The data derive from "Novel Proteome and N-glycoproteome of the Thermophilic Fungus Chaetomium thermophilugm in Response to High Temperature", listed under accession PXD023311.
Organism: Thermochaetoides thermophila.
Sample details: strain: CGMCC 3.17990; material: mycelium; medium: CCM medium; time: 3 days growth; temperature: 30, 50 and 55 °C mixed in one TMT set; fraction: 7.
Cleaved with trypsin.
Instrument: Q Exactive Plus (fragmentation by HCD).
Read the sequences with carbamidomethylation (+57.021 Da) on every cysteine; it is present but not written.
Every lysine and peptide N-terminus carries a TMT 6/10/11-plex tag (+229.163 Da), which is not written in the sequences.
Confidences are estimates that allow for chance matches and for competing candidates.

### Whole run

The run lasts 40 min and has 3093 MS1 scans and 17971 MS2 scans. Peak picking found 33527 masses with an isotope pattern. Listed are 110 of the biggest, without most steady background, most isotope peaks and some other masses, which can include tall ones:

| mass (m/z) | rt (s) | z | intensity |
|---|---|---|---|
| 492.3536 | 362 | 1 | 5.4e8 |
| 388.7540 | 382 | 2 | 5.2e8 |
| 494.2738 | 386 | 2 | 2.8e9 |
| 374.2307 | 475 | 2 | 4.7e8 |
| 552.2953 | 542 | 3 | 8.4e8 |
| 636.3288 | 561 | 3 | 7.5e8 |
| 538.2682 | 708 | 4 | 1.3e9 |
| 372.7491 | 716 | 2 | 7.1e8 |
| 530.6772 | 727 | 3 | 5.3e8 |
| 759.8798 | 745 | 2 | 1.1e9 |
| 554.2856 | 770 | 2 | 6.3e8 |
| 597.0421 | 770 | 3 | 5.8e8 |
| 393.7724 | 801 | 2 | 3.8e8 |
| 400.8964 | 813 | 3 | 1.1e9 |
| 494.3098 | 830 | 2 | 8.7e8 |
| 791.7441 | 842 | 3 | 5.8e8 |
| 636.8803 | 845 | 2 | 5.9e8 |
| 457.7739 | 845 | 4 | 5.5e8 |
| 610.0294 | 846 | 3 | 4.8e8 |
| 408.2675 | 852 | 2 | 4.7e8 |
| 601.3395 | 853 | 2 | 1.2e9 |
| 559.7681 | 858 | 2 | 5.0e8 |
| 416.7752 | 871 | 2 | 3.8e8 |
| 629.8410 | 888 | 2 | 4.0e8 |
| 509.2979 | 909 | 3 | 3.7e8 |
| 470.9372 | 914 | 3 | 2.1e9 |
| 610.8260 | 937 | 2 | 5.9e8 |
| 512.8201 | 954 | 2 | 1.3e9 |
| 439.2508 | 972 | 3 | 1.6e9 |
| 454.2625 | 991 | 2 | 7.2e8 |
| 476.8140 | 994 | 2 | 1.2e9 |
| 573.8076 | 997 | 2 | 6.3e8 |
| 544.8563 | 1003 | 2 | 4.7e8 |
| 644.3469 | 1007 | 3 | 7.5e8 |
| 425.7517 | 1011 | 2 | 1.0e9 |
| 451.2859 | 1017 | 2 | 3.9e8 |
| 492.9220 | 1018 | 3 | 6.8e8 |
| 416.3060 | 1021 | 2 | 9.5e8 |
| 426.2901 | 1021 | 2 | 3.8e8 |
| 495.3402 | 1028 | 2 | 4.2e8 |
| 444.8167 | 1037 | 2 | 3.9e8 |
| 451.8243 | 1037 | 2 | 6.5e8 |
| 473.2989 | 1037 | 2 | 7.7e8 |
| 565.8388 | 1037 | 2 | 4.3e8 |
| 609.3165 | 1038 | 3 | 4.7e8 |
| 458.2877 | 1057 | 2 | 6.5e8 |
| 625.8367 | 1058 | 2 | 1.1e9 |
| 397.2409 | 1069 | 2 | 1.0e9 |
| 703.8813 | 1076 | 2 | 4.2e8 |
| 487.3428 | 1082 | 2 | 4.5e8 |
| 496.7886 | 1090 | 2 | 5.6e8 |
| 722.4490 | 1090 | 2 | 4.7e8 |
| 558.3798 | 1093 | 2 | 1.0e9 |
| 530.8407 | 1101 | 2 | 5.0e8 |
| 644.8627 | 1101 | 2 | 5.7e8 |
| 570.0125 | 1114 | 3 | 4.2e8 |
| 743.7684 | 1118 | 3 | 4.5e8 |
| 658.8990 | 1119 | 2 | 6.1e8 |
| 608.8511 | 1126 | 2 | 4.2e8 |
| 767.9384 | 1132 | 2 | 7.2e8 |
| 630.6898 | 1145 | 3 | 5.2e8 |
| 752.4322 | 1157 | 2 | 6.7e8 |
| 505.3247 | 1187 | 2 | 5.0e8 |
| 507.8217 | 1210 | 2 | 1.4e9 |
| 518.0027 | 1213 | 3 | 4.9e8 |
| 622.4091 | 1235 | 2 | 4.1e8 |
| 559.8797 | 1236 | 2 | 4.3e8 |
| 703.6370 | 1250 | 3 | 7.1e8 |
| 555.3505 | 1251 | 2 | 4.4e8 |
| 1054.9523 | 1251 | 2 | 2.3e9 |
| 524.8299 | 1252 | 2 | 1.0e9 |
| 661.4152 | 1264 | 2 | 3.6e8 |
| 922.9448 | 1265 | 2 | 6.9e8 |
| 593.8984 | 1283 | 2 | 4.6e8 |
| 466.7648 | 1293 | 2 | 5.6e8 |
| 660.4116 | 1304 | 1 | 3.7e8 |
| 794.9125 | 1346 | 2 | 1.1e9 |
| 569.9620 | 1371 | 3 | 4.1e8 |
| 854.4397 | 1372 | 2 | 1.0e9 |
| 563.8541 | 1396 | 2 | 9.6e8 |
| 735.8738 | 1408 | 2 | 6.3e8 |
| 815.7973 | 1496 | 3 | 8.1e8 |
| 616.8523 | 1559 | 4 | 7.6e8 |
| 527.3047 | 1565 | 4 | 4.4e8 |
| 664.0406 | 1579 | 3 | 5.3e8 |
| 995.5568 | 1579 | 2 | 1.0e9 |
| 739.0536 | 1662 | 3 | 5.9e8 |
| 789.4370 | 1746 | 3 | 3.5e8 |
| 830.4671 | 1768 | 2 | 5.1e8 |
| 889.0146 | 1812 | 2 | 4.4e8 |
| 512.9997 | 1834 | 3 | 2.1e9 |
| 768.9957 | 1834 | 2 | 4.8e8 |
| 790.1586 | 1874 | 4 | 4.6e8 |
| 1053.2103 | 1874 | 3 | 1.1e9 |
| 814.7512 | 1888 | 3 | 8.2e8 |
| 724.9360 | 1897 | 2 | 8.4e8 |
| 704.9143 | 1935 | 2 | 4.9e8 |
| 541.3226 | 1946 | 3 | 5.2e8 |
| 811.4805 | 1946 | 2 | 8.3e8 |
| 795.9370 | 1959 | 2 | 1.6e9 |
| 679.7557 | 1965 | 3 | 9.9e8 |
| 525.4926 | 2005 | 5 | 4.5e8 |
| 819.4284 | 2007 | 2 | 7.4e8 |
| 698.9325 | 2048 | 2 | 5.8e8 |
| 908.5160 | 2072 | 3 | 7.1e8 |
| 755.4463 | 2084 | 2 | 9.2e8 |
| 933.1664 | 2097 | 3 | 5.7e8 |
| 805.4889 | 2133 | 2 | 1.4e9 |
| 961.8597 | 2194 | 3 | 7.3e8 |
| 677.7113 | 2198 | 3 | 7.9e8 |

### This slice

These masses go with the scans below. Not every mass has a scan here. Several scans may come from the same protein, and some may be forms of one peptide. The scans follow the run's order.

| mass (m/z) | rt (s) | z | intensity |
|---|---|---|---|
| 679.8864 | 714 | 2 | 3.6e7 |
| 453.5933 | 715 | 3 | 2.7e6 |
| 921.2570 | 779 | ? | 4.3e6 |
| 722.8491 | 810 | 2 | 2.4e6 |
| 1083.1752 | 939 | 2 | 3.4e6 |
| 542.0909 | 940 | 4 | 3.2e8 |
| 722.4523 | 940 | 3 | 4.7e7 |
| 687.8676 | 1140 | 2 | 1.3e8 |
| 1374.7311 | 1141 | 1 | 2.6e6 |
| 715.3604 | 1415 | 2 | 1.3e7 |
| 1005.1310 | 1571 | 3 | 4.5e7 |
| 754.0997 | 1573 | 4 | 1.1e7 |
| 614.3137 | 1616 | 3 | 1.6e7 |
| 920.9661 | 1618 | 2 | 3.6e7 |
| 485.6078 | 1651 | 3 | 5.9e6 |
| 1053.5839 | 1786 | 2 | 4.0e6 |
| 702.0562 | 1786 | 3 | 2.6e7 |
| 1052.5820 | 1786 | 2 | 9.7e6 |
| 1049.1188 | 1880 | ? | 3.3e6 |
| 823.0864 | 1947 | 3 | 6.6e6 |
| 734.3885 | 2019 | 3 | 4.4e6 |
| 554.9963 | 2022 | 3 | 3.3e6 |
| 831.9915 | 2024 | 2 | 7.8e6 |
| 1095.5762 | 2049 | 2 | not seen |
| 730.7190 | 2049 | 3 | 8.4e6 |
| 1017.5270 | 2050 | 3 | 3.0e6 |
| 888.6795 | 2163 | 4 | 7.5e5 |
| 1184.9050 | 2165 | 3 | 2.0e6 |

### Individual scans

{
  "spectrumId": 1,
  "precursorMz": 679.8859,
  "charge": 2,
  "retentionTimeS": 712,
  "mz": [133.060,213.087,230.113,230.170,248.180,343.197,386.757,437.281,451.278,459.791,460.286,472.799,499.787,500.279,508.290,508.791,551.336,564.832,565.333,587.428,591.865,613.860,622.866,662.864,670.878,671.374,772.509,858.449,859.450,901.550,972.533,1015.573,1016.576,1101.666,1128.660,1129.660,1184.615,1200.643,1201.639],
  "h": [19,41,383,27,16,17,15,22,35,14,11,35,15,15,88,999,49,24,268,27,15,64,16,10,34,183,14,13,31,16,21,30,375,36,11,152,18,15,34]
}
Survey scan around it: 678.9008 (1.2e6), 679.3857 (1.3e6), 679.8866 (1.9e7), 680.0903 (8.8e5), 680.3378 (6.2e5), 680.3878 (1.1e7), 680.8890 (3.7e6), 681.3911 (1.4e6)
Assignment: KANEDLPN
Est. probability: 0.99
Protein: Acetoacetate-CoA ligase-like protein (CTHT_0026510, G0S6K2, Chaetomium thermophilum)
Labelled peaks:
b5++: 508.791
y2: 230.113
b5: 1016.576
b6++: 565.333
precursor-NH3++: 671.374
b6: 1129.660
b7++: 613.860
y2-NH3: 213.087
a6: 1101.666
b4++: 451.278
precursor-H2O++: 670.878
cleaved tag: 230.170
b1: 587.428
y1: 133.060
y3: 343.197
b4: 901.550
b5-NH3++: 500.279
b5-H2O++: 499.787
b3: 772.509

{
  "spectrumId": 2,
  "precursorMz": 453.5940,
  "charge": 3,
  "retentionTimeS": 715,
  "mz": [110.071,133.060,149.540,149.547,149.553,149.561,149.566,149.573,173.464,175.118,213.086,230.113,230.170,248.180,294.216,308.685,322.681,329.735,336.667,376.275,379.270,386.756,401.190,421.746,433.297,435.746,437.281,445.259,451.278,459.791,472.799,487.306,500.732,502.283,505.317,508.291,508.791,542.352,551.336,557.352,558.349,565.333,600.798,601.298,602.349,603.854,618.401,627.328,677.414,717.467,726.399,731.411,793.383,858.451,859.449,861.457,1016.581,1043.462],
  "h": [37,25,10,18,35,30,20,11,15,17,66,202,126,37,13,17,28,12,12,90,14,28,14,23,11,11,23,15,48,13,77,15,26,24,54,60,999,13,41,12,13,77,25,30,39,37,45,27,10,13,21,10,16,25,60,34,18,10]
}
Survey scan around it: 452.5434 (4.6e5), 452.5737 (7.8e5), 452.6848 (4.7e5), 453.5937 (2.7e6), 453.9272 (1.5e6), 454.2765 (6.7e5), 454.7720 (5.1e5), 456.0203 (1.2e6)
Same neutral mass as scan 1, at another charge and at about the same time. Shared peaks include that scan's b4++, b5, b5++, b6++, y1 and y2.
Assignment: KANEDLPN
Est. probability: 0.99
Protein: Acetoacetate-CoA ligase-like protein (CTHT_0026510, G0S6K2, Chaetomium thermophilum)
Labelled peaks:
b5++: 508.791
y2: 230.113
cleaved tag: 230.170
b6++: 565.333
y2-NH3: 213.086
b4++: 451.278
b3++: 386.756
y1: 133.060
b5: 1016.581
b1++: 294.216
b2++: 329.735

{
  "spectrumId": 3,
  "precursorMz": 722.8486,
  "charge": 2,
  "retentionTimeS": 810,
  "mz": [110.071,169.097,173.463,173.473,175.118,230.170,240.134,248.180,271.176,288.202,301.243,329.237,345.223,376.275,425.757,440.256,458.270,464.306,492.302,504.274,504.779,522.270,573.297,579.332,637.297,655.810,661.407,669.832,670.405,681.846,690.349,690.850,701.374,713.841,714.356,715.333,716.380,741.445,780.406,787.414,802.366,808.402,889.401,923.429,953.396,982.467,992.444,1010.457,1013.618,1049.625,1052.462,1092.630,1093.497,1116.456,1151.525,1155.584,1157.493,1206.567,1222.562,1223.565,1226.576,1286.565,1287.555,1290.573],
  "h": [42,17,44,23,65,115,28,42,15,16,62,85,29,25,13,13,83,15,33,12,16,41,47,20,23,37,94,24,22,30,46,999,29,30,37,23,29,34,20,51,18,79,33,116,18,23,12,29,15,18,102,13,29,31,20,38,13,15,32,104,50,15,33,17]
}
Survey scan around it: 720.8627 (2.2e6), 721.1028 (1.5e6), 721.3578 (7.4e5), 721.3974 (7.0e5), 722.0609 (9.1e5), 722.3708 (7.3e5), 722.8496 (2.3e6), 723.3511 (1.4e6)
Assignment: VYSGGDDSM[Oxidation]LR
Est. probability: 0.99
Protein: Uncharacterized protein (CTHT_0048400, G0SB01, Chaetomium thermophilum)
Labelled peaks:
precursor-CH4SO++: 690.850
b7: 923.429
cleaved tag: 230.170
y10-CH4SO: 1052.462
b1: 329.237
y4-CH4SO: 458.270
b6: 808.402
y1: 175.118
a1: 301.243
y5-CH4SO: 573.297
y4: 522.270
b2: 492.302
y9-CH4SO: 889.401
y10: 1116.456
precursor-H2O++: 713.841
b9-CH4SO: 1093.497
b8: 1010.457
y5: 637.297
a8: 982.467
a6: 780.406
b3: 579.332
y8-CH4SO: 802.366
y9: 953.396
y2: 288.202
a2: 464.306
y2-NH3: 271.176
b9: 1157.493
b8-H2O: 992.444

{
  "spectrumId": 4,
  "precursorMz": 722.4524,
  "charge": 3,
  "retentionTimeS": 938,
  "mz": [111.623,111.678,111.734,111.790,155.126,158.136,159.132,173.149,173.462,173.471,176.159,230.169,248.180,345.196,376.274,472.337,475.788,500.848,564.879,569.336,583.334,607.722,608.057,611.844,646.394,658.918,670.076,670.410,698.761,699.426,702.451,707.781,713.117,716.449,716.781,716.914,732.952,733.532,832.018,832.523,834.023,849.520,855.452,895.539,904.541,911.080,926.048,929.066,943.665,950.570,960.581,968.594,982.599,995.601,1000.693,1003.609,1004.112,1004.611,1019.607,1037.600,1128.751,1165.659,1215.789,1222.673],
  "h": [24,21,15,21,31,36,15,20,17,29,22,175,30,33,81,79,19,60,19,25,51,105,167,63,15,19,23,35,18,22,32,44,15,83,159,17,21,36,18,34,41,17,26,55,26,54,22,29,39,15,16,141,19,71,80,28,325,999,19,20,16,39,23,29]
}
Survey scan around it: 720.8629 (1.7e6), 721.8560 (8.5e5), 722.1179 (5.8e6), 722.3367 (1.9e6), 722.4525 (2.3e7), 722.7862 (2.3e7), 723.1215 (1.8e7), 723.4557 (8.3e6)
Assignment: DKFTSQGPLKK
Est. probability: 0.99
Protein: Carbon-sulfur lyase-like protein (CTHT_0051380, G0SDD3, Chaetomium thermophilum)
Labelled peaks:
cleaved tag: 230.169
y10+++ iso1: 608.057
precursor-NH3+++: 716.781
y10+++: 607.722
precursor-H2O+++: 716.449
y1: 376.274
y5: 1000.693
y4++: 472.337
b7++: 611.844
y5++: 500.848
b10++: 895.539
y10++: 911.080
b6++: 583.334
b6: 1165.659
y4: 943.665
y2: 733.532
b1: 345.196
b2: 702.451
b7: 1222.673
y7: 1215.789
b5: 1037.600
y6++: 564.879
y8++: 658.918
b4++: 475.788
b9++: 716.914
b3: 849.520
y6: 1128.751
b4: 950.570

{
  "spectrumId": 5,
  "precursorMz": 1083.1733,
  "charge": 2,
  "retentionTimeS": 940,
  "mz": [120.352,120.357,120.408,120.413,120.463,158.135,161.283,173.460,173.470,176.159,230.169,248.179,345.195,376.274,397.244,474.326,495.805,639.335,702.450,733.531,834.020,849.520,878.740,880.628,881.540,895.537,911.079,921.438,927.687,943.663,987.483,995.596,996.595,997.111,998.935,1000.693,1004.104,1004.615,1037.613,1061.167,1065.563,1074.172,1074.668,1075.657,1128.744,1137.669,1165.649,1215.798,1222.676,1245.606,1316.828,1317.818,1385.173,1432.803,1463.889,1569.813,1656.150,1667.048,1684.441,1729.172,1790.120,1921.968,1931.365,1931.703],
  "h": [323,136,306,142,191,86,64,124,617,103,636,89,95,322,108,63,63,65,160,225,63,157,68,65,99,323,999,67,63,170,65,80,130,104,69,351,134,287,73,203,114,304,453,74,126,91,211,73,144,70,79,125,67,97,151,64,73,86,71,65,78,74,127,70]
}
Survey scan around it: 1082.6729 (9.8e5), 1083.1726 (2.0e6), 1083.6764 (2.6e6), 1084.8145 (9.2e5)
The same neutral mass as scan 4, at another charge and at about the same time. Shared peaks include that scan's b7, b10++, y1, y2, y4, y5, y6 and y10++.
Assignment: DKFTSQGPLKK
Est. probability: 0.99
Protein: Carbon-sulfur lyase-like protein (CTHT_0051380, G0SDD3, Chaetomium thermophilum)
Labelled peaks:
y10++: 911.079
cleaved tag: 230.169
precursor-H2O++ iso1: 1074.668
y5: 1000.693
b10++: 895.537
y1: 376.274
precursor-H2O++: 1074.172
y2: 733.531
b6: 1165.649
y4: 943.663
b2: 702.450
b3: 849.520
y9: 1463.889
b7: 1222.676
y6: 1128.744
b9: 1432.803
b1: 345.195
y8: 1316.828

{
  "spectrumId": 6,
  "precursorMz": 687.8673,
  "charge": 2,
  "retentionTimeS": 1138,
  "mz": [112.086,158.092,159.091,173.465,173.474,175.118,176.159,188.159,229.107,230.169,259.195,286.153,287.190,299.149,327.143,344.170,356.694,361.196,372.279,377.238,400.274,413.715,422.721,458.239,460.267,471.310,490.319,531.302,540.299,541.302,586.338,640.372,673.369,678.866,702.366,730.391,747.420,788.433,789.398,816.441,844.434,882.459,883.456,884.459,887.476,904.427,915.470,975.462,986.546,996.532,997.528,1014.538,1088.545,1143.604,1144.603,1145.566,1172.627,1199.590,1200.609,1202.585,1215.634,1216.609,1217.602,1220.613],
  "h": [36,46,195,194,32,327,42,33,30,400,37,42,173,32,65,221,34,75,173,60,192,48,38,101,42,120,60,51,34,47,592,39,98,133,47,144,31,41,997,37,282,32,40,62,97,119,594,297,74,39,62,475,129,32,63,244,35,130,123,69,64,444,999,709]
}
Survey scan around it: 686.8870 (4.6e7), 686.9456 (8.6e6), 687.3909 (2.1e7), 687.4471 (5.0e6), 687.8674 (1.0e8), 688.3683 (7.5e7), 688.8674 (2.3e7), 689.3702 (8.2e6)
Assignment: GIADSGNAVWR
Est. probability: 0.99
Protein: Carbon-sulfur lyase-like protein (CTHT_0051380, G0SDD3, Chaetomium thermophilum)
Labelled peaks:
y7: 789.398
b8: 915.470
b4: 586.338
b9: 1014.538
cleaved tag: 230.169
y1: 175.118
y9: 975.462
b7: 844.434
y2-NH3: 344.170
W immonium: 159.091
b2: 400.274
a2: 372.279
b1: 287.190
b6: 730.391
precursor-H2O++: 678.866
y10: 1088.545
b10: 1200.609
b3: 471.310
y8: 904.427
b5: 673.369
a8: 887.476
y2: 361.196
a9: 986.546
y4: 531.302
y6: 702.366
y1-NH3: 158.092
int(VW): 286.153
y3: 460.267
b9-H2O: 996.532
a7: 816.441
a1: 259.195
R-NH3 immonium: 112.086
a10: 1172.627

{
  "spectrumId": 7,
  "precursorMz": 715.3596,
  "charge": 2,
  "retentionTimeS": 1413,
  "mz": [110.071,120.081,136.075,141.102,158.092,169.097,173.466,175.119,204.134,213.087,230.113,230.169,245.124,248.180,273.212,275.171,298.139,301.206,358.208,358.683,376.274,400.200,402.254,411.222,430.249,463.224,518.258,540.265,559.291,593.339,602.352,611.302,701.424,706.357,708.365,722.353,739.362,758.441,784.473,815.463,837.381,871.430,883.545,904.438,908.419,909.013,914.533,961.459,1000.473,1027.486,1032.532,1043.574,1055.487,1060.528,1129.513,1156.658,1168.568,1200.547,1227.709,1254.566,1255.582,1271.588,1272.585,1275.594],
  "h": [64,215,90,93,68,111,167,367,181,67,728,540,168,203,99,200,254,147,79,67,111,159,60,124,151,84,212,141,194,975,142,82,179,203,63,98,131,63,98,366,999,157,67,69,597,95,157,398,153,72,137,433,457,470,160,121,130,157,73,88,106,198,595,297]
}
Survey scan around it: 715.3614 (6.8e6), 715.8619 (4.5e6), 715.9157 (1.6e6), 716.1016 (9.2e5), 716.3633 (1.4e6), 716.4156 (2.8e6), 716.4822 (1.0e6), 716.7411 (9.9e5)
Assignment: AEEYDAFLSR
Est. probability: 0.99
Protein: Acetoacetate-CoA ligase-like protein (CTHT_0026510, G0S6K2, Chaetomium thermophilum)
Labelled peaks:
b5: 837.381
y5: 593.339
b6: 908.419
cleaved tag: 230.169
b7: 1055.487
y1: 175.119
F immonium: 120.081
precursor-H2O++: 706.357
b3: 559.291
y2-NH3: 245.124
y9: 1129.513
y7: 871.430
y8: 1000.473
b2: 430.249
b1: 301.206
b8: 1168.568
a1: 273.212
b4: 722.353
Y immonium: 136.075
y3-NH3: 358.208
a7: 1027.486
y1-NH3: 158.092
y6: 708.365
a2: 402.254

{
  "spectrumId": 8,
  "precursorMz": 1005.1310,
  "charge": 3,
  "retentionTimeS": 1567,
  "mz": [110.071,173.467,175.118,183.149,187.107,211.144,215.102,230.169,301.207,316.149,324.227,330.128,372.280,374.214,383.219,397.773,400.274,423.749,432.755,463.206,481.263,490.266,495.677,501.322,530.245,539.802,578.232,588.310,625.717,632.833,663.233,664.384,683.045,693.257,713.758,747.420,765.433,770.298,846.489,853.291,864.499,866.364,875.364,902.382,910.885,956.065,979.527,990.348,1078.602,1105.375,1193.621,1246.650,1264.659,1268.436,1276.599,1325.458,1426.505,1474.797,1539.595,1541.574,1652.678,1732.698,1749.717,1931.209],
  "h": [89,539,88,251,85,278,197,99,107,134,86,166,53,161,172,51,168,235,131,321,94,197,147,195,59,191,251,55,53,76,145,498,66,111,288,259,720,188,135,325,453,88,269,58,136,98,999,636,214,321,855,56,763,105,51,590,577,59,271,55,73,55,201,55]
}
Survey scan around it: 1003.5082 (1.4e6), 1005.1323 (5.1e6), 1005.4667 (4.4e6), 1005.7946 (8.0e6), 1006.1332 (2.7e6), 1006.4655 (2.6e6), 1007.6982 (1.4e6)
Assignment: AVTYTVDVDAPILTGYDHCDDCQR
Est. probability: 0.99
Protein: Carbon-sulfur lyase-like protein (CTHT_0051380, G0SDD3, Chaetomium thermophilum)
Labelled peaks:
b7: 979.527
b9: 1193.621
b10: 1264.659
b5: 765.433
y7: 990.348
y10: 1325.458
y11: 1426.505
b4: 664.384
b6: 864.499
y6: 853.291
y3: 463.206
y8: 1105.375
y11++: 713.758
int(PI): 211.144
y12: 1539.595
y14++: 875.364
b5-H2O: 747.420
int(PI-CO): 183.149
y4: 578.232
b8: 1078.602
y14: 1749.717
int(VD): 215.102
b3: 501.322
y12++: 770.298
b2: 400.274
int(DVD): 330.128
y7++: 495.677
y10++: 663.233
y15++: 910.885
b6-H2O: 846.489
int(TVD): 316.149
y5: 693.257
b1: 301.207
y9: 1268.436
cleaved tag: 230.169
H immonium: 110.071
y1: 175.118
y14-H2O++: 866.364
int(PIL): 324.227
int(VD-CO): 187.107
y13: 1652.678
b12: 1474.797
b10-H2O: 1246.650
y14-NH3: 1732.698
a2: 372.280
y9-H2O++: 625.717

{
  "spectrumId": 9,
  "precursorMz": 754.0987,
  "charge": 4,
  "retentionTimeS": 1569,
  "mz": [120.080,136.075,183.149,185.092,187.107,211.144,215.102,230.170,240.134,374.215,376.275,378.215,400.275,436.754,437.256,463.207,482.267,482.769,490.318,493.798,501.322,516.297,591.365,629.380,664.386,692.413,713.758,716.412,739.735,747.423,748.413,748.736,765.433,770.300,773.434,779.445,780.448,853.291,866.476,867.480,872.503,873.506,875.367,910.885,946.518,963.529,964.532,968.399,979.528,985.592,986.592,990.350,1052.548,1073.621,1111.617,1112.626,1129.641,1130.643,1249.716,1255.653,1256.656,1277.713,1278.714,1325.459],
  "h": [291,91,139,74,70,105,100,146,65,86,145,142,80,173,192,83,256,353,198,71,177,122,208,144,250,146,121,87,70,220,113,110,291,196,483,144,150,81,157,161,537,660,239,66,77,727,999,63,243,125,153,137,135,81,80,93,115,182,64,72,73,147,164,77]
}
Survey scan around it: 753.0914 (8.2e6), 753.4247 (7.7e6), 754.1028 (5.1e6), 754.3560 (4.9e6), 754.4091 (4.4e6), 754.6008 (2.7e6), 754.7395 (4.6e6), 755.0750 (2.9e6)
The same neutral mass as scan 8, in a different charge state and at about the same time. Recurring here: that scan's y3, y6, y7, y10, y11++, y12++, y14++ and y15++.
Assignment: AVTYTVDVDAPILTGYDHCDDCQR
Est. probability: 0.99
Protein: Carbon-sulfur lyase-like protein (CTHT_0051380, G0SDD3, Chaetomium thermophilum)
Labelled peaks:
b5: 765.433
b4: 664.386
b7: 979.528
y14++: 875.367
b5-H2O: 747.423
y12++: 770.300
b3: 501.322
cleaved tag: 230.170
y7: 990.350
y11++: 713.758
Y immonium: 136.075
y3: 463.207
y6: 853.291
b2: 400.275
y10: 1325.459
y15++: 910.885
y16++: 968.399

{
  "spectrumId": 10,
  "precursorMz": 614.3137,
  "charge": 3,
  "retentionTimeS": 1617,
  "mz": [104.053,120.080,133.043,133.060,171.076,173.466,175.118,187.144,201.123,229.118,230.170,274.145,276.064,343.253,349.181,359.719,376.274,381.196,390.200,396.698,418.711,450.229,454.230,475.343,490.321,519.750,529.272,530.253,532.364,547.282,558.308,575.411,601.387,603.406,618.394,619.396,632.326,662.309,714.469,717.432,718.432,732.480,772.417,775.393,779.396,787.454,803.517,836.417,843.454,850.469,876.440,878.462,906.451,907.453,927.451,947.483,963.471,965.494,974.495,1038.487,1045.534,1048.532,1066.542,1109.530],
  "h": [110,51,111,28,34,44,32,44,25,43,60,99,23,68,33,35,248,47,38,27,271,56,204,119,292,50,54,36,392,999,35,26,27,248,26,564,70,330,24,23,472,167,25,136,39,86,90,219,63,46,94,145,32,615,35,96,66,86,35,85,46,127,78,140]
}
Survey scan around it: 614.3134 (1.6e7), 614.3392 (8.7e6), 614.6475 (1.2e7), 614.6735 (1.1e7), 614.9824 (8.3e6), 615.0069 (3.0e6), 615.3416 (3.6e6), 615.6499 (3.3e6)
Assignment: LFIDCSTIDPTSSR
Est. probability: 0.99
Protein: 3-hydroxyisobutyrate dehydrogenase (CTHT_0036890, G0S7M8, Chaetomium thermophilum)
Labelled peaks:
y5: 547.282
b4: 718.432
y6: 662.309
b2: 490.321
b3: 603.406
b5: 878.462
y7: 775.393
b7-H2O: 1048.532
C(cam) immonium: 133.043
y5++: 274.145
b6-H2O: 947.483
y8: 876.440
b6: 965.494
b7: 1066.542
b1: 343.253
y9: 963.471
cleaved tag: 230.170
y4: 450.229
y5-H2O: 529.272
F immonium: 120.080
a5: 850.469
int(ID): 229.118
y5-NH3: 530.253
y3: 349.181
y1: 175.118
a3: 575.411
int(ID-CO): 201.123
int(DC): 276.064
Probable second peptide in the scan: M[Oxidation]GPTFGAMALSGVK [z=3] - y1 376.274, y2 475.343, y3 532.364, y4 619.396, b4 632.326, y5 732.480, b5 779.396, y6 803.517, b6 836.417, b7 907.453, b8 1038.487, b9 1109.530

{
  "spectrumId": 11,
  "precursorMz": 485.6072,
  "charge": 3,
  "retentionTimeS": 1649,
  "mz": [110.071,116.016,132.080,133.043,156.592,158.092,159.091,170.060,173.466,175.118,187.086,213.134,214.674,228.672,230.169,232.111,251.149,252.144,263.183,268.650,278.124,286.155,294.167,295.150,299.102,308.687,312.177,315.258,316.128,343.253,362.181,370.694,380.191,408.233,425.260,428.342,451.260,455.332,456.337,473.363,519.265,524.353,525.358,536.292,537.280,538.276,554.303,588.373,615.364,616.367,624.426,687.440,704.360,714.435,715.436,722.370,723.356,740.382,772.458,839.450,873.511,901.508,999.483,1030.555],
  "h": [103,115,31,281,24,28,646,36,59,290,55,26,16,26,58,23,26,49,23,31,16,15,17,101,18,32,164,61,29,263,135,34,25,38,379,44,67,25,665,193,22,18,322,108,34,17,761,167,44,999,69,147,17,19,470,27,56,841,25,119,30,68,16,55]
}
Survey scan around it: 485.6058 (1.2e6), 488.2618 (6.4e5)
Assignment: LLCVWEIHR
Est. probability: 0.99
Protein: Uncharacterized protein (CTHT_0048400, G0SB01, Chaetomium thermophilum)
Labelled peaks:
b3: 616.367
y5: 740.382
y4: 554.303
b2: 456.337
W immonium: 159.091
b4: 715.436
y3: 425.260
y1: 175.118
C(cam) immonium: 133.043
b1: 343.253
a3: 588.373
y2: 312.177
a4: 687.440
y5-NH3++: 362.181
y6: 839.450
y4-H2O: 536.292
H immonium: 110.071
y2-NH3: 295.150
b5: 901.508
a1: 315.258
cleaved tag: 230.169
y5-NH3: 723.356
b6: 1030.555
a2: 428.342
y3-NH3: 408.233
y4-NH3: 537.280
y5++: 370.694
y4-H2O++: 268.650
int(WE): 316.128
y1-NH3: 158.092
y5-H2O: 722.370
int(IH): 251.149
y3++: 213.134
int(EIH): 380.191
y2++: 156.592
y2-H2O: 294.167
y7: 999.483
int(VW): 286.155

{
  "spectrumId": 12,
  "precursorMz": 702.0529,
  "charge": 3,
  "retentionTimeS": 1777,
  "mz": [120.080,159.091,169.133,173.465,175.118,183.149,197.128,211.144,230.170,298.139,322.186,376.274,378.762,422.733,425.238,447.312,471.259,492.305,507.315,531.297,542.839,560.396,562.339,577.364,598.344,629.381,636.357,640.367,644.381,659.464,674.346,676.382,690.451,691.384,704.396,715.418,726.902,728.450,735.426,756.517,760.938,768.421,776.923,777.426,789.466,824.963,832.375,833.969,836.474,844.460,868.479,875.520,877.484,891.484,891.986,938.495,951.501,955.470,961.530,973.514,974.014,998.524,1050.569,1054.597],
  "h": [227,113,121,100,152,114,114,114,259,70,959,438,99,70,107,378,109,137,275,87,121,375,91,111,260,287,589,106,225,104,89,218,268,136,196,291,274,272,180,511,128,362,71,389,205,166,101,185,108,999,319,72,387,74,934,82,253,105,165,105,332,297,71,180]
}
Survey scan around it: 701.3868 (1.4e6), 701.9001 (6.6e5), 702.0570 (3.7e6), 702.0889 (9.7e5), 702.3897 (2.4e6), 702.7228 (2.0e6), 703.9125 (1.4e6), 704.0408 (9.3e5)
Assignment: ETALAEPLVDTVEMK
Est. probability: 0.90
Protein: type I protein arginine methyltransferase (CTHT_0052770, G0SDS0, Chaetomium thermophilum)
Labelled peaks:
b6: 844.460
y3: 636.357
y1: 376.274
b5: 715.418
y2: 507.315
cleaved tag: 230.170
y6: 951.501
b4: 644.381
y4: 735.426
b8: 1054.597
y5: 836.474
int(PLVD): 425.238
b3: 531.297
y7: 1050.569
int(AEP): 298.139

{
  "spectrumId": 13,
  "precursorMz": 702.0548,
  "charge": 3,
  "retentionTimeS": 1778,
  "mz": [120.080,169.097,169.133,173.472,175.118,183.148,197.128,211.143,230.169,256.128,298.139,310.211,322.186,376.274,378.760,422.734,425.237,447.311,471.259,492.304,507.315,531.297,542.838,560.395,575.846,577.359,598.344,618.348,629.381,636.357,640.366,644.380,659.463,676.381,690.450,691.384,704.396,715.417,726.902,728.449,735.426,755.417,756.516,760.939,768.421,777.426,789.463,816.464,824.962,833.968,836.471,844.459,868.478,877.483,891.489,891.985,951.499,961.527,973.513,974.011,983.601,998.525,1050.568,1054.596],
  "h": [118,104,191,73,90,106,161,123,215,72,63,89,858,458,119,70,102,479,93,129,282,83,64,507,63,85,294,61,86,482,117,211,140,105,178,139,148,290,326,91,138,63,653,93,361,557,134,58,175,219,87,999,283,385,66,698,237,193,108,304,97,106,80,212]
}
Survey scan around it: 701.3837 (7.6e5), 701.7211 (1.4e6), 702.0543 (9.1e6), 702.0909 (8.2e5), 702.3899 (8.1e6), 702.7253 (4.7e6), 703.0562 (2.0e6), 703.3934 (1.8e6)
Same precursor as scan 12 and at about the same time. Recurring here: scan 12's b8, y1, y2, y3, y4, y5, y6 and y7.
Assignment: ETALAEPLVDTVEMK
Est. probability: 0.99
Protein: type I protein arginine methyltransferase (CTHT_0052770, G0SDS0, Chaetomium thermophilum)
Labelled peaks:
b6: 844.459
y3: 636.357
y1: 376.274
b5: 715.417
y2: 507.315
y6: 951.499
cleaved tag: 230.169
b8: 1054.596
b4: 644.380
y4: 735.426
int(PLVD): 425.237
int(PLV): 310.211
y5: 836.471
b3: 531.297
y7: 1050.568
int(AEP): 298.139
y3-H2O: 618.348
a6: 816.464

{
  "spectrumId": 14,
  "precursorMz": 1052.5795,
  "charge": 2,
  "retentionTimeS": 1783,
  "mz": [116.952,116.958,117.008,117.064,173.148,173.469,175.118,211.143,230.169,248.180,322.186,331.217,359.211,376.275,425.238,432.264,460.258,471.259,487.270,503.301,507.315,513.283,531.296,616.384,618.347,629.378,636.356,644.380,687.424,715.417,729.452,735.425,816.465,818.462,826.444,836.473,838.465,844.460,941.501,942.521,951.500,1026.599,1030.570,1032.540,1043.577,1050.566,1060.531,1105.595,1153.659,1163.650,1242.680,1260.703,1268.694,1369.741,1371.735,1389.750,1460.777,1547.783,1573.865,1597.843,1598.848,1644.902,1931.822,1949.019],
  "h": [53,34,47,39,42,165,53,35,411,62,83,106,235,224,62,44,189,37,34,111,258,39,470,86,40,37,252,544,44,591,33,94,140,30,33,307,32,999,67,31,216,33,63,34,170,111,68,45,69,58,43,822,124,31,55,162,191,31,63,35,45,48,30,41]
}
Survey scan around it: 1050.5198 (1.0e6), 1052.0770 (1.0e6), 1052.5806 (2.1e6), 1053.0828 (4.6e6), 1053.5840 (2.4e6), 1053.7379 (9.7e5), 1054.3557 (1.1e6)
Same neutral mass as scan 13, at another charge and at about the same time. Shared peaks include scan 13's b6, y1, y2, y3, y4, y5, y6 and y7.
Assignment: ETALAEPLVDTVEMK
Est. probability: 0.99
Protein: type I protein arginine methyltransferase (CTHT_0052770, G0SDS0, Chaetomium thermophilum)
Labelled peaks:
b6: 844.460
y9: 1260.703
b5: 715.417
b4: 644.380
b3: 531.296
cleaved tag: 230.169
y5: 836.473
y2: 507.315
y3: 636.356
b1: 359.211
y1: 376.275
y6: 951.500
y11: 1460.777
b2: 460.258
precursor-H2O++: 1043.577
y10: 1389.750
a6: 816.465
b10: 1268.694
y7: 1050.566
a3: 503.301
a1: 331.217
y4: 735.425
a4: 616.384
b9: 1153.659
y12: 1573.865
int(PLVD): 425.238
y8: 1163.650
y10-H2O: 1371.735
y13: 1644.902
b13 iso1: 1598.848
a2: 432.264
a5: 687.424
y3-H2O: 618.347
b3-H2O: 513.283
b13: 1597.843
int(PL): 211.143
b6-H2O: 826.444
b11: 1369.741
y5-H2O: 818.462

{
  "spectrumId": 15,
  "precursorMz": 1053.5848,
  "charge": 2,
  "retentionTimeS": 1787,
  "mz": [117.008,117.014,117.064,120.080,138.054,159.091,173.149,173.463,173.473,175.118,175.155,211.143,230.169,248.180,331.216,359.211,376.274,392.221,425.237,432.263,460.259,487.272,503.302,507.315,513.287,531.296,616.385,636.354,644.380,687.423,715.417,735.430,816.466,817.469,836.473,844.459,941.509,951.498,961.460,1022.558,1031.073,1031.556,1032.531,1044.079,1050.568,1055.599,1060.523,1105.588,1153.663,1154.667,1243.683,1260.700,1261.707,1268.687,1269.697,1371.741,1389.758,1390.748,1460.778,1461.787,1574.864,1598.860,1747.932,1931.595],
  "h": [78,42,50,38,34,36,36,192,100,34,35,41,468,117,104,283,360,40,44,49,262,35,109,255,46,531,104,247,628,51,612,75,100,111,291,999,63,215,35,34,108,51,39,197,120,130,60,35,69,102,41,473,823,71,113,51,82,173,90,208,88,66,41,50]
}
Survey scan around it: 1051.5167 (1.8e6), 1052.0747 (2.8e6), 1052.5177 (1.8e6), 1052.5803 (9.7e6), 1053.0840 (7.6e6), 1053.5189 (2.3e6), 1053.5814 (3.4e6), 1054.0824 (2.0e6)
Assignment: ETALAEPLVDTVEMK picked at isotope +2
Est. probability: 0.99
Protein: type I protein arginine methyltransferase (CTHT_0052770, G0SDS0, Chaetomium thermophilum)
Labelled peaks:
b6: 844.459
y9 iso1: 1261.707
b4: 644.380
b5: 715.417
b3: 531.296
y9: 1260.700
cleaved tag: 230.169
y1: 376.274
y5: 836.473
b1: 359.211
b2: 460.259
y2: 507.315
y3: 636.354
y6: 951.498
y11 iso1: 1461.787
y7: 1050.568
b10 iso1: 1269.697
a6 iso1: 817.469
a3: 503.302
a1: 331.216
a4: 616.385
b9 iso1: 1154.667
a6: 816.466
y11: 1460.778
y4: 735.430
b10: 1268.687
b9: 1153.663
b7: 941.509
a5: 687.423
y10-H2O: 1371.741
a2: 432.263
b3-H2O: 513.287
int(PLVD): 425.237
int(PL): 211.143
y9-NH3: 1243.683

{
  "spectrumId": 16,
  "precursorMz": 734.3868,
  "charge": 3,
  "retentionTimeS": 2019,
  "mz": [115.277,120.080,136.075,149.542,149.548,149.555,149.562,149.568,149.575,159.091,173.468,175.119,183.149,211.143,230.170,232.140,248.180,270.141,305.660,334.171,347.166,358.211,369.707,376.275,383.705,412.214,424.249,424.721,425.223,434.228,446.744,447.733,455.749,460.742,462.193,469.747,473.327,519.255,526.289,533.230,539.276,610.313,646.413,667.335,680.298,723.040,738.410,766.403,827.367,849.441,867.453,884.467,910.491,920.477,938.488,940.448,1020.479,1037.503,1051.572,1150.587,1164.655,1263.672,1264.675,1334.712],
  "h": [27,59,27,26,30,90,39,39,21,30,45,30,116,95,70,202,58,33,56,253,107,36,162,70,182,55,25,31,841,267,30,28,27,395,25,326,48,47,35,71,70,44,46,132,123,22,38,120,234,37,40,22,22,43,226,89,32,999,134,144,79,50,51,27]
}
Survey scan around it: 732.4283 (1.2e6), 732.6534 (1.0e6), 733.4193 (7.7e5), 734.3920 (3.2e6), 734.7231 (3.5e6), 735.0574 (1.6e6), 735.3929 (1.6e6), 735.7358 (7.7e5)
Assignment: GHDAGVTAILPLFFADDGR
Est. probability: 0.99
Protein: Uncharacterized protein (CTHT_0048400, G0SB01, Chaetomium thermophilum)
Labelled peaks:
y9: 1037.503
b7-H2O++: 425.223
b8-H2O++: 460.742
b8++: 469.747
b7++: 434.228
b5++: 334.171
y7: 827.367
b8: 938.488
y2: 232.140
b6++: 383.705
y10: 1150.587
b9: 1051.572
b5: 667.335
y6: 680.298
b6: 766.403
int(LP-CO): 183.149
y3: 347.166
int(LP): 211.143
y8: 940.448
b10: 1164.655
y5: 533.230
cleaved tag: 230.170
b3: 539.276
F immonium: 120.080
b4++: 305.660
y11 iso1: 1264.675
y11: 1263.672
y9++: 519.255
b4: 610.313
b8-H2O: 920.477
b7: 867.453
a6: 738.410
b7-H2O: 849.441
int(PLF): 358.211
b9++: 526.289
b3++: 270.141
y9-NH3: 1020.479
y1: 175.119
y12: 1334.712
b2: 424.249
y4: 462.193
a8: 910.491

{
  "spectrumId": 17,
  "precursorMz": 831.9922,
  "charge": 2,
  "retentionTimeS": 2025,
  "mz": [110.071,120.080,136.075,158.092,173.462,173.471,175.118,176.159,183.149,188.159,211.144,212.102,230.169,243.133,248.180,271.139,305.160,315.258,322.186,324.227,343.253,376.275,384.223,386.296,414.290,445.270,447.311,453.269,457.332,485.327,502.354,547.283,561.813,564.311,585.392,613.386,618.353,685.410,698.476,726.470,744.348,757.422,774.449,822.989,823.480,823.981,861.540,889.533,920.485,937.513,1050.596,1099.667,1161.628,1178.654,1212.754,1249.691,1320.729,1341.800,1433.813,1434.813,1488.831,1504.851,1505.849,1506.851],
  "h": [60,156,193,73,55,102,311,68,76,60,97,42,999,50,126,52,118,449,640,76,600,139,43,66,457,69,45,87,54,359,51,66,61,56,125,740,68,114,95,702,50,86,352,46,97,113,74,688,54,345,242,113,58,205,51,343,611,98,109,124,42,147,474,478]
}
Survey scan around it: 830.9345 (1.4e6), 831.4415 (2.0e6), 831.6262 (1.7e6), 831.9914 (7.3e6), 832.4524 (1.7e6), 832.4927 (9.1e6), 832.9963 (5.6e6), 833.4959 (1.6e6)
Assignment: IAAQIYPILEFR
Est. probability: 0.99
Protein: Heterokaryon incompatibility protein HET-C-like protein (CTHT_0006940, G0RYJ7, Chaetomium thermophilum)
Labelled peaks:
cleaved tag: 230.169
b4: 613.386
b5: 726.470
b6: 889.533
y2: 322.186
y11: 1320.729
b1: 343.253
b2: 414.290
a1: 315.258
b3: 485.327
y6: 774.449
y7: 937.513
y10: 1249.691
y1: 175.118
y8: 1050.596
y9: 1178.654
Y immonium: 136.075
F immonium: 120.080
a4: 585.392
y2-NH3: 305.160
b8: 1099.667
precursor-NH3++ iso1: 823.981
b10: 1341.800
precursor-NH3++: 823.480
int(PI): 211.144
a5: 698.476
int(PILE): 453.269
y6-NH3: 757.422
int(PIL): 324.227
int(PI-CO): 183.149
a6: 861.540
y1-NH3: 158.092
y4-NH3: 547.283
a2: 386.296
y9-NH3: 1161.628
y4: 564.311
y7-NH3: 920.485
a3: 457.332
int(AAQ): 271.139
b9: 1212.754
int(LE): 243.133
precursor-H2O++: 822.989
int(AAQI): 384.223

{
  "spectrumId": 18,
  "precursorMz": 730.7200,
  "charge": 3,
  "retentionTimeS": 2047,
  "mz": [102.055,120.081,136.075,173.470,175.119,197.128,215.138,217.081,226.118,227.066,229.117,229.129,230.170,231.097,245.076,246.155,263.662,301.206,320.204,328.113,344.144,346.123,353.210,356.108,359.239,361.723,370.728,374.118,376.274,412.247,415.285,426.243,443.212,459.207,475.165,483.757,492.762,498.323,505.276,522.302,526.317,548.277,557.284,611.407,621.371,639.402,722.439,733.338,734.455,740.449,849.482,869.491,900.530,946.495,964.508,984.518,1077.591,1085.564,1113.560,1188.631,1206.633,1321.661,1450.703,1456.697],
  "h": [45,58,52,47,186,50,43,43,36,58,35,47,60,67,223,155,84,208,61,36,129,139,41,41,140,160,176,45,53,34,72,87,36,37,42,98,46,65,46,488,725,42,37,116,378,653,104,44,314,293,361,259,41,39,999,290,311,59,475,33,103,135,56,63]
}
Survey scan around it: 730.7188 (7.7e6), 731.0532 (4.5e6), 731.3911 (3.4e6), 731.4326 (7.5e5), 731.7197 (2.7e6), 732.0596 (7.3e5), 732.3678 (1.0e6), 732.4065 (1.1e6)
Assignment: APQLTEDEIDDLVYLAR
Est. probability: 0.99
Protein: Ankyrin-repeat containing protein (CTHT_0027760, G0S782, Chaetomium thermophilum)
Labelled peaks:
y8: 964.508
b3: 526.317
b4: 639.402
y4: 522.302
b8: 1113.560
y5: 621.371
y7: 849.482
y6: 734.455
y9: 1077.591
b5: 740.449
b7: 984.518
b6: 869.491
int(ED): 245.076
b1: 301.206
y1: 175.119
y2: 246.155
y3: 359.239
int(TED): 346.123
y11: 1321.661
int(IDD): 344.144
a4: 611.407
b5-H2O: 722.439
y10: 1206.633
int(TE): 231.097
a3: 498.323
b11: 1456.697
cleaved tag: 230.170
a8: 1085.564
int(ED-H2O): 227.066
y12: 1450.703
Y immonium: 136.075
int(LT-H2O): 197.128
y2-NH3: 229.129
y4-NH3: 505.276
E immonium: 102.055
int(EDE): 374.118
int(LT): 215.138
int(ED-CO): 217.081
int(TEDE): 475.165
int(EDE-H2O): 356.108
y8-H2O: 946.495
int(LTED): 459.207
int(TED-H2O): 328.113
int(PQ): 226.118
int(DDLV): 443.212
int(ID): 229.117
y10-H2O: 1188.631

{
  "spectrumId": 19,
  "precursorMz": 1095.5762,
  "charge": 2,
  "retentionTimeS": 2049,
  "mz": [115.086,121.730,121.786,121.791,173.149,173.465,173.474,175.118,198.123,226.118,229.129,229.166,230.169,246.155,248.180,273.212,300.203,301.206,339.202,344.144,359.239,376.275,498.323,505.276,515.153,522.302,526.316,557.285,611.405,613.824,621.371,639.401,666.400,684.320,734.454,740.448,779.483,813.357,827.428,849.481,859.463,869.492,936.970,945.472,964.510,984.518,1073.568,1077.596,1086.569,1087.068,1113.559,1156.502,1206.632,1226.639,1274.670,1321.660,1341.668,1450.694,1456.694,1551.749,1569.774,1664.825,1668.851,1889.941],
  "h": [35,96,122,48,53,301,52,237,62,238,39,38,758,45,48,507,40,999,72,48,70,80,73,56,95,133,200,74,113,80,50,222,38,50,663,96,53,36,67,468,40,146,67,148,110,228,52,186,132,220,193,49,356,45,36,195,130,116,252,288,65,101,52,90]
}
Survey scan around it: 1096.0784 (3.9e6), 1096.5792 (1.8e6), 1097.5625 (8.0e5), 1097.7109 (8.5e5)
Same neutral mass as scan 18, in a different charge state and at about the same time. The peaks in common include scan 18's y5, y6, y7, y8, y9, y10, y11 and y12.
Assignment: APQLTEDEIDDLVYLAR
Est. probability: 0.99
Protein: Ankyrin-repeat containing protein (CTHT_0027760, G0S782, Chaetomium thermophilum)
Labelled peaks:
b1: 301.206
cleaved tag: 230.169
y6: 734.454
a1: 273.212
y7: 849.481
y10: 1206.632
y13: 1551.749
b11: 1456.694
int(PQ): 226.118
y1: 175.118
b7: 984.518
b4: 639.401
precursor-NH3++: 1087.068
b3: 526.316
y11: 1321.660
b8: 1113.559
y9: 1077.596
y16++: 945.472
b6: 869.492
y4: 522.302
precursor-H2O++: 1086.569
b10: 1341.668
y12: 1450.694
a4: 611.405
y8: 964.510
y14: 1664.825
b5: 740.448
y16: 1889.941
a3: 498.323
int(PQL): 339.202
y3: 359.239
y16-NH3++: 936.970
b12: 1569.774
int(PQ-CO): 198.123
y4-NH3: 505.276
b13: 1668.851
int(PQLTED): 684.320
y5: 621.371
int(IDD): 344.144
b9: 1226.639
y2: 246.155
y2-NH3: 229.129

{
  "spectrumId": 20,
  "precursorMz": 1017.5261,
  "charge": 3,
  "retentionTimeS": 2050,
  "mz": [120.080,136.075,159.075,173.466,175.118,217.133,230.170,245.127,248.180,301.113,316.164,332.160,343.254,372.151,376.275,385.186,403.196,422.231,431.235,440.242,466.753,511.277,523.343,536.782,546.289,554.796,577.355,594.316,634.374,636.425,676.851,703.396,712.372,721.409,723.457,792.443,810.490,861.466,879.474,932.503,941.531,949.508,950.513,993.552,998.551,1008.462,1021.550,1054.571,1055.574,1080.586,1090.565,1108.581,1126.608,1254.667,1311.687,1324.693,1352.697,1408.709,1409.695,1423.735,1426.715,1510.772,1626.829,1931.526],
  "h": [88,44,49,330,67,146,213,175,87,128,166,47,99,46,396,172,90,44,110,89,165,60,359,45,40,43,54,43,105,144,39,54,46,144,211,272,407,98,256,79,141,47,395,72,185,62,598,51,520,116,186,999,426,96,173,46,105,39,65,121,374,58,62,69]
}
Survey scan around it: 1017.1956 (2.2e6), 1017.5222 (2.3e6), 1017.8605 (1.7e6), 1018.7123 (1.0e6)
Assignment: LSFGSASAASPFASLN[Deamidated]GQAGGMSSLFK picked at isotope +1
Est. probability: 0.90
Protein: Nucleoporin NUP56 (NUP56, G0S8I1, Chaetomium thermophilum)
Labelled peaks:
b10: 1108.581
b9: 1021.550
y8: 1055.574
y9: 1126.608
y5: 810.490
y1: 376.275
b8: 950.513
y12: 1426.715
y2: 523.343
b6: 792.443
b7: 879.474
cleaved tag: 230.170
y4: 723.457
b10-H2O: 1090.565
y7: 998.551
int(PF): 245.127
y11: 1311.687
int(PFA): 316.164
int(PF-CO): 217.133
y3: 636.425
b5: 721.409
y6: 941.531
int(N[Deamidated]GQ): 301.113
b13: 1423.735
a10: 1080.586
b12: 1352.697
b4: 634.374
b1: 343.254
b7-H2O: 861.466
y10: 1254.667
int(ASPF): 403.196
F immonium: 120.080
b8-H2O: 932.503
a9: 993.552
y12-NH3: 1409.695
y14: 1626.829
b14: 1510.772
b3: 577.355
b5-H2O: 703.396
int(SA): 159.075
int(SPF): 332.160
int(N[Deamidated]GQA): 372.151
y12-H2O: 1408.709

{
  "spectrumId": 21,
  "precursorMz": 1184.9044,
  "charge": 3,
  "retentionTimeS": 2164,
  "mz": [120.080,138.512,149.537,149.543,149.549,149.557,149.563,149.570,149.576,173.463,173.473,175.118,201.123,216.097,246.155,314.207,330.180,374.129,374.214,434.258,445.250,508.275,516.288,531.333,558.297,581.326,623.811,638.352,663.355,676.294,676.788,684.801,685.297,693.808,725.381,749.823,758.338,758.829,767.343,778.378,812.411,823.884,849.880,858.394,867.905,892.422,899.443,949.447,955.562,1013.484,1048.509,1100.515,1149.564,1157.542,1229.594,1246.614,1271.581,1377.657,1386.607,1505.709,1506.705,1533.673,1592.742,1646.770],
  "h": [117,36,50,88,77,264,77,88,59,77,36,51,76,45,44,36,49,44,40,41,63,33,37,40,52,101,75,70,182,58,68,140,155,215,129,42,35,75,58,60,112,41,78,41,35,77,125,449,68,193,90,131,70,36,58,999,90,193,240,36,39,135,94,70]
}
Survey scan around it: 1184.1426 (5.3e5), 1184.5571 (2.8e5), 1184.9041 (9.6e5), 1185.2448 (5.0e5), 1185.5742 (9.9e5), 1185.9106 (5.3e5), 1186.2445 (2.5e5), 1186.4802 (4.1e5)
Assignment: GFFGSSSNSGNDFISLLSQMPTVGNDFAAQAR picked at isotope +1
Est. probability: 0.99
Protein: Heterokaryon incompatibility protein HET-C-like protein (CTHT_0006940, G0RYJ7, Chaetomium thermophilum)
Labelled peaks:
y12: 1246.614
y9: 949.447
b12: 1386.607
b8: 1013.484
y13: 1377.657
y6: 663.355
b13: 1533.673
b9: 1100.515
b5: 725.381
b7: 899.443
F immonium: 120.080
b6: 812.411
b3: 581.326
y15: 1592.742
b11: 1271.581
y10: 1048.509
y8: 892.422
int(IS): 201.123
y12++: 623.811
b14: 1646.770
b4: 638.352
y11: 1149.564
y4: 445.250
y7: 778.378
y12-NH3: 1229.594
y1: 175.118
int(SQ): 216.097
int(SGND): 374.129
y2: 246.155
b2: 434.258
y3: 374.214
y14 iso1: 1506.705
y5: 516.288
int(ISL): 314.207
y14: 1505.709
b10: 1157.542

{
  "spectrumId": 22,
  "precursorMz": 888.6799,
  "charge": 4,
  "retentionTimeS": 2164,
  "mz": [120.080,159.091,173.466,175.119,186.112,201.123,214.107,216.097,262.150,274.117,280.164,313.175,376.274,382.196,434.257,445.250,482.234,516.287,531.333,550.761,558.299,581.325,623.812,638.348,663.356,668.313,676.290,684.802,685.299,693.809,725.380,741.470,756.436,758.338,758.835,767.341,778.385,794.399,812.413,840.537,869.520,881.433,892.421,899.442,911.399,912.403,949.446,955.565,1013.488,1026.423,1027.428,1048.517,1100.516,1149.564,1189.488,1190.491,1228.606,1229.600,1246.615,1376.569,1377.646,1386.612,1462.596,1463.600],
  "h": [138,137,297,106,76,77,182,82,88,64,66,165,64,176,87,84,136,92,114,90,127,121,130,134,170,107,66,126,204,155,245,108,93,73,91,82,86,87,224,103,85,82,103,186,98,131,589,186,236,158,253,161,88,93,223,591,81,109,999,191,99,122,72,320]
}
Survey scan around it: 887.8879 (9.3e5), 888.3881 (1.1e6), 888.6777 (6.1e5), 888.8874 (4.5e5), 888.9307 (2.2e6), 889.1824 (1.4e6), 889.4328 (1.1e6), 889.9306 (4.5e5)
Assignment: GFFGSSSNSGNDFISLLSQMPTVGNDFAAQAR
Est. probability: 0.99
Protein: Heterokaryon incompatibility protein HET-C-like protein (CTHT_0006940, G0RYJ7, Chaetomium thermophilum)
Labelled peaks:
y12: 1246.615
y9: 949.446
b5: 725.380
b8: 1013.488
b6: 812.413
b7: 899.442
y6: 663.356
y10: 1048.517
F immonium: 120.080
b4: 638.348
y12++: 623.812
b12: 1386.612
b3: 581.325
y12-NH3: 1229.600
y1: 175.119
y8: 892.421
y13: 1377.646
y11: 1149.564
y5: 516.287
b9: 1100.516
b2: 434.257
b6-H2O: 794.399
y7: 778.385
y4: 445.250
b7-H2O: 881.433
int(SQ): 216.097
y12-H2O: 1228.606
int(IS): 201.123
Probable second peptide in the scan: SLTPIVDPSLLVQDSEYLETHLIVVPTNAR [z=4] - b3 531.333, y5 558.299, b5 741.470, y7 756.436, b6 840.537, y8 869.520, b7 955.565

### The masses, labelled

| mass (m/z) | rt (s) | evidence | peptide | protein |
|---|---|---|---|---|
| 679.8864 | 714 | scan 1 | KANEDLPN | Acetoacetate-CoA ligase-like protein (G0S6K2) |
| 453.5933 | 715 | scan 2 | KANEDLPN | Acetoacetate-CoA ligase-like protein (G0S6K2) |
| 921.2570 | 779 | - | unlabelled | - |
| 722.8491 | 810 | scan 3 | VYSGGDDSM[Oxidation]LR | Uncharacterized protein (G0SB01) |
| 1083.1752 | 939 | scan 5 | DKFTSQGPLKK | Carbon-sulfur lyase-like protein (G0SDD3) |
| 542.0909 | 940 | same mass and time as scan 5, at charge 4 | DKFTSQGPLKK | Carbon-sulfur lyase-like protein (G0SDD3) |
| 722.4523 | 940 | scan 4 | DKFTSQGPLKK | Carbon-sulfur lyase-like protein (G0SDD3) |
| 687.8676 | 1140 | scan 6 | GIADSGNAVWR | Carbon-sulfur lyase-like protein (G0SDD3) |
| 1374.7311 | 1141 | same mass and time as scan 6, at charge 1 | GIADSGNAVWR | Carbon-sulfur lyase-like protein (G0SDD3) |
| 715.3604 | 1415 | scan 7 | AEEYDAFLSR | Acetoacetate-CoA ligase-like protein (G0S6K2) |
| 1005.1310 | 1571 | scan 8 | AVTYTVDVDAPILTGYDHCDDCQR | Carbon-sulfur lyase-like protein (G0SDD3) |
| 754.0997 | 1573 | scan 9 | AVTYTVDVDAPILTGYDHCDDCQR | Carbon-sulfur lyase-like protein (G0SDD3) |
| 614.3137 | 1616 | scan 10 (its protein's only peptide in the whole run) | LFIDCSTIDPTSSR | 3-hydroxyisobutyrate dehydrogenase (G0S7M8) (rests on one peptide) |
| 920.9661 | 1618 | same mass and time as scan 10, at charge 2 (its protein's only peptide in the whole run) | LFIDCSTIDPTSSR | 3-hydroxyisobutyrate dehydrogenase (G0S7M8) (rests on one peptide) |
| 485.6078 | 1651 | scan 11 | LLCVWEIHR | Uncharacterized protein (G0SB01) |
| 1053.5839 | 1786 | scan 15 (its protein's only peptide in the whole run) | ETALAEPLVDTVEMK picked at isotope +2 | type I protein arginine methyltransferase (G0SDS0) (rests on one peptide) |
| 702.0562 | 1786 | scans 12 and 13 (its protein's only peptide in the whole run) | ETALAEPLVDTVEMK | type I protein arginine methyltransferase (G0SDS0) (rests on one peptide) |
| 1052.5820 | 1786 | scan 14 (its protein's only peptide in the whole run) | ETALAEPLVDTVEMK | type I protein arginine methyltransferase (G0SDS0) (rests on one peptide) |
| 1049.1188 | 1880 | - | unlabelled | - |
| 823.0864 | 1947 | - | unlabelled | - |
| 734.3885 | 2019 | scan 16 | GHDAGVTAILPLFFADDGR | Uncharacterized protein (G0SB01) |
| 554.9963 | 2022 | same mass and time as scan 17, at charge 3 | IAAQIYPILEFR | Heterokaryon incompatibility protein HET-C-like protein (G0RYJ7) |
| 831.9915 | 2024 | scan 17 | IAAQIYPILEFR | Heterokaryon incompatibility protein HET-C-like protein (G0RYJ7) |
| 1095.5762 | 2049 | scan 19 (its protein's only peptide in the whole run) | APQLTEDEIDDLVYLAR | Ankyrin-repeat containing protein (G0S782) (rests on one peptide) |
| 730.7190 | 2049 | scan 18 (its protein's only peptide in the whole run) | APQLTEDEIDDLVYLAR | Ankyrin-repeat containing protein (G0S782) (rests on one peptide) |
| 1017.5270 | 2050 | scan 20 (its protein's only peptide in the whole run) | LSFGSASAASPFASLN[Deamidated]GQAGGMSSLFK picked at isotope +1 | NUP56 (rests on one peptide) |
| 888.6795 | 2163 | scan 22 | GFFGSSSNSGNDFISLLSQMPTVGNDFAAQAR | Heterokaryon incompatibility protein HET-C-like protein (G0RYJ7) |
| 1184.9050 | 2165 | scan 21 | GFFGSSSNSGNDFISLLSQMPTVGNDFAAQAR picked at isotope +1 | Heterokaryon incompatibility protein HET-C-like protein (G0RYJ7) |

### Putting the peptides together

- Scans 1, 2 and 7: 2 peptides of Acetoacetate-CoA ligase-like protein (CTHT_0026510, G0S6K2, Chaetomium thermophilum). These scans cover residues 253-262 and 681-688 of its 688 residues.
- Scans 3, 11 and 16: 3 peptides of Uncharacterized protein (CTHT_0048400, G0SB01, Chaetomium thermophilum). These scans cover residues 245-255, 278-296 and 416-424 of its 427 residues.
- Scans 4, 5, 6, 8 and 9: 3 peptides of Carbon-sulfur lyase-like protein (CTHT_0051380, G0SDD3, Chaetomium thermophilum). These scans cover residues 11-34, 49-59 and 62-72 of its 136 residues.
- Scans 17, 21 and 22: 2 peptides of Heterokaryon incompatibility protein HET-C-like protein (CTHT_0006940, G0RYJ7, Chaetomium thermophilum). These scans cover residues 322-353 and 384-395 of its 764 residues.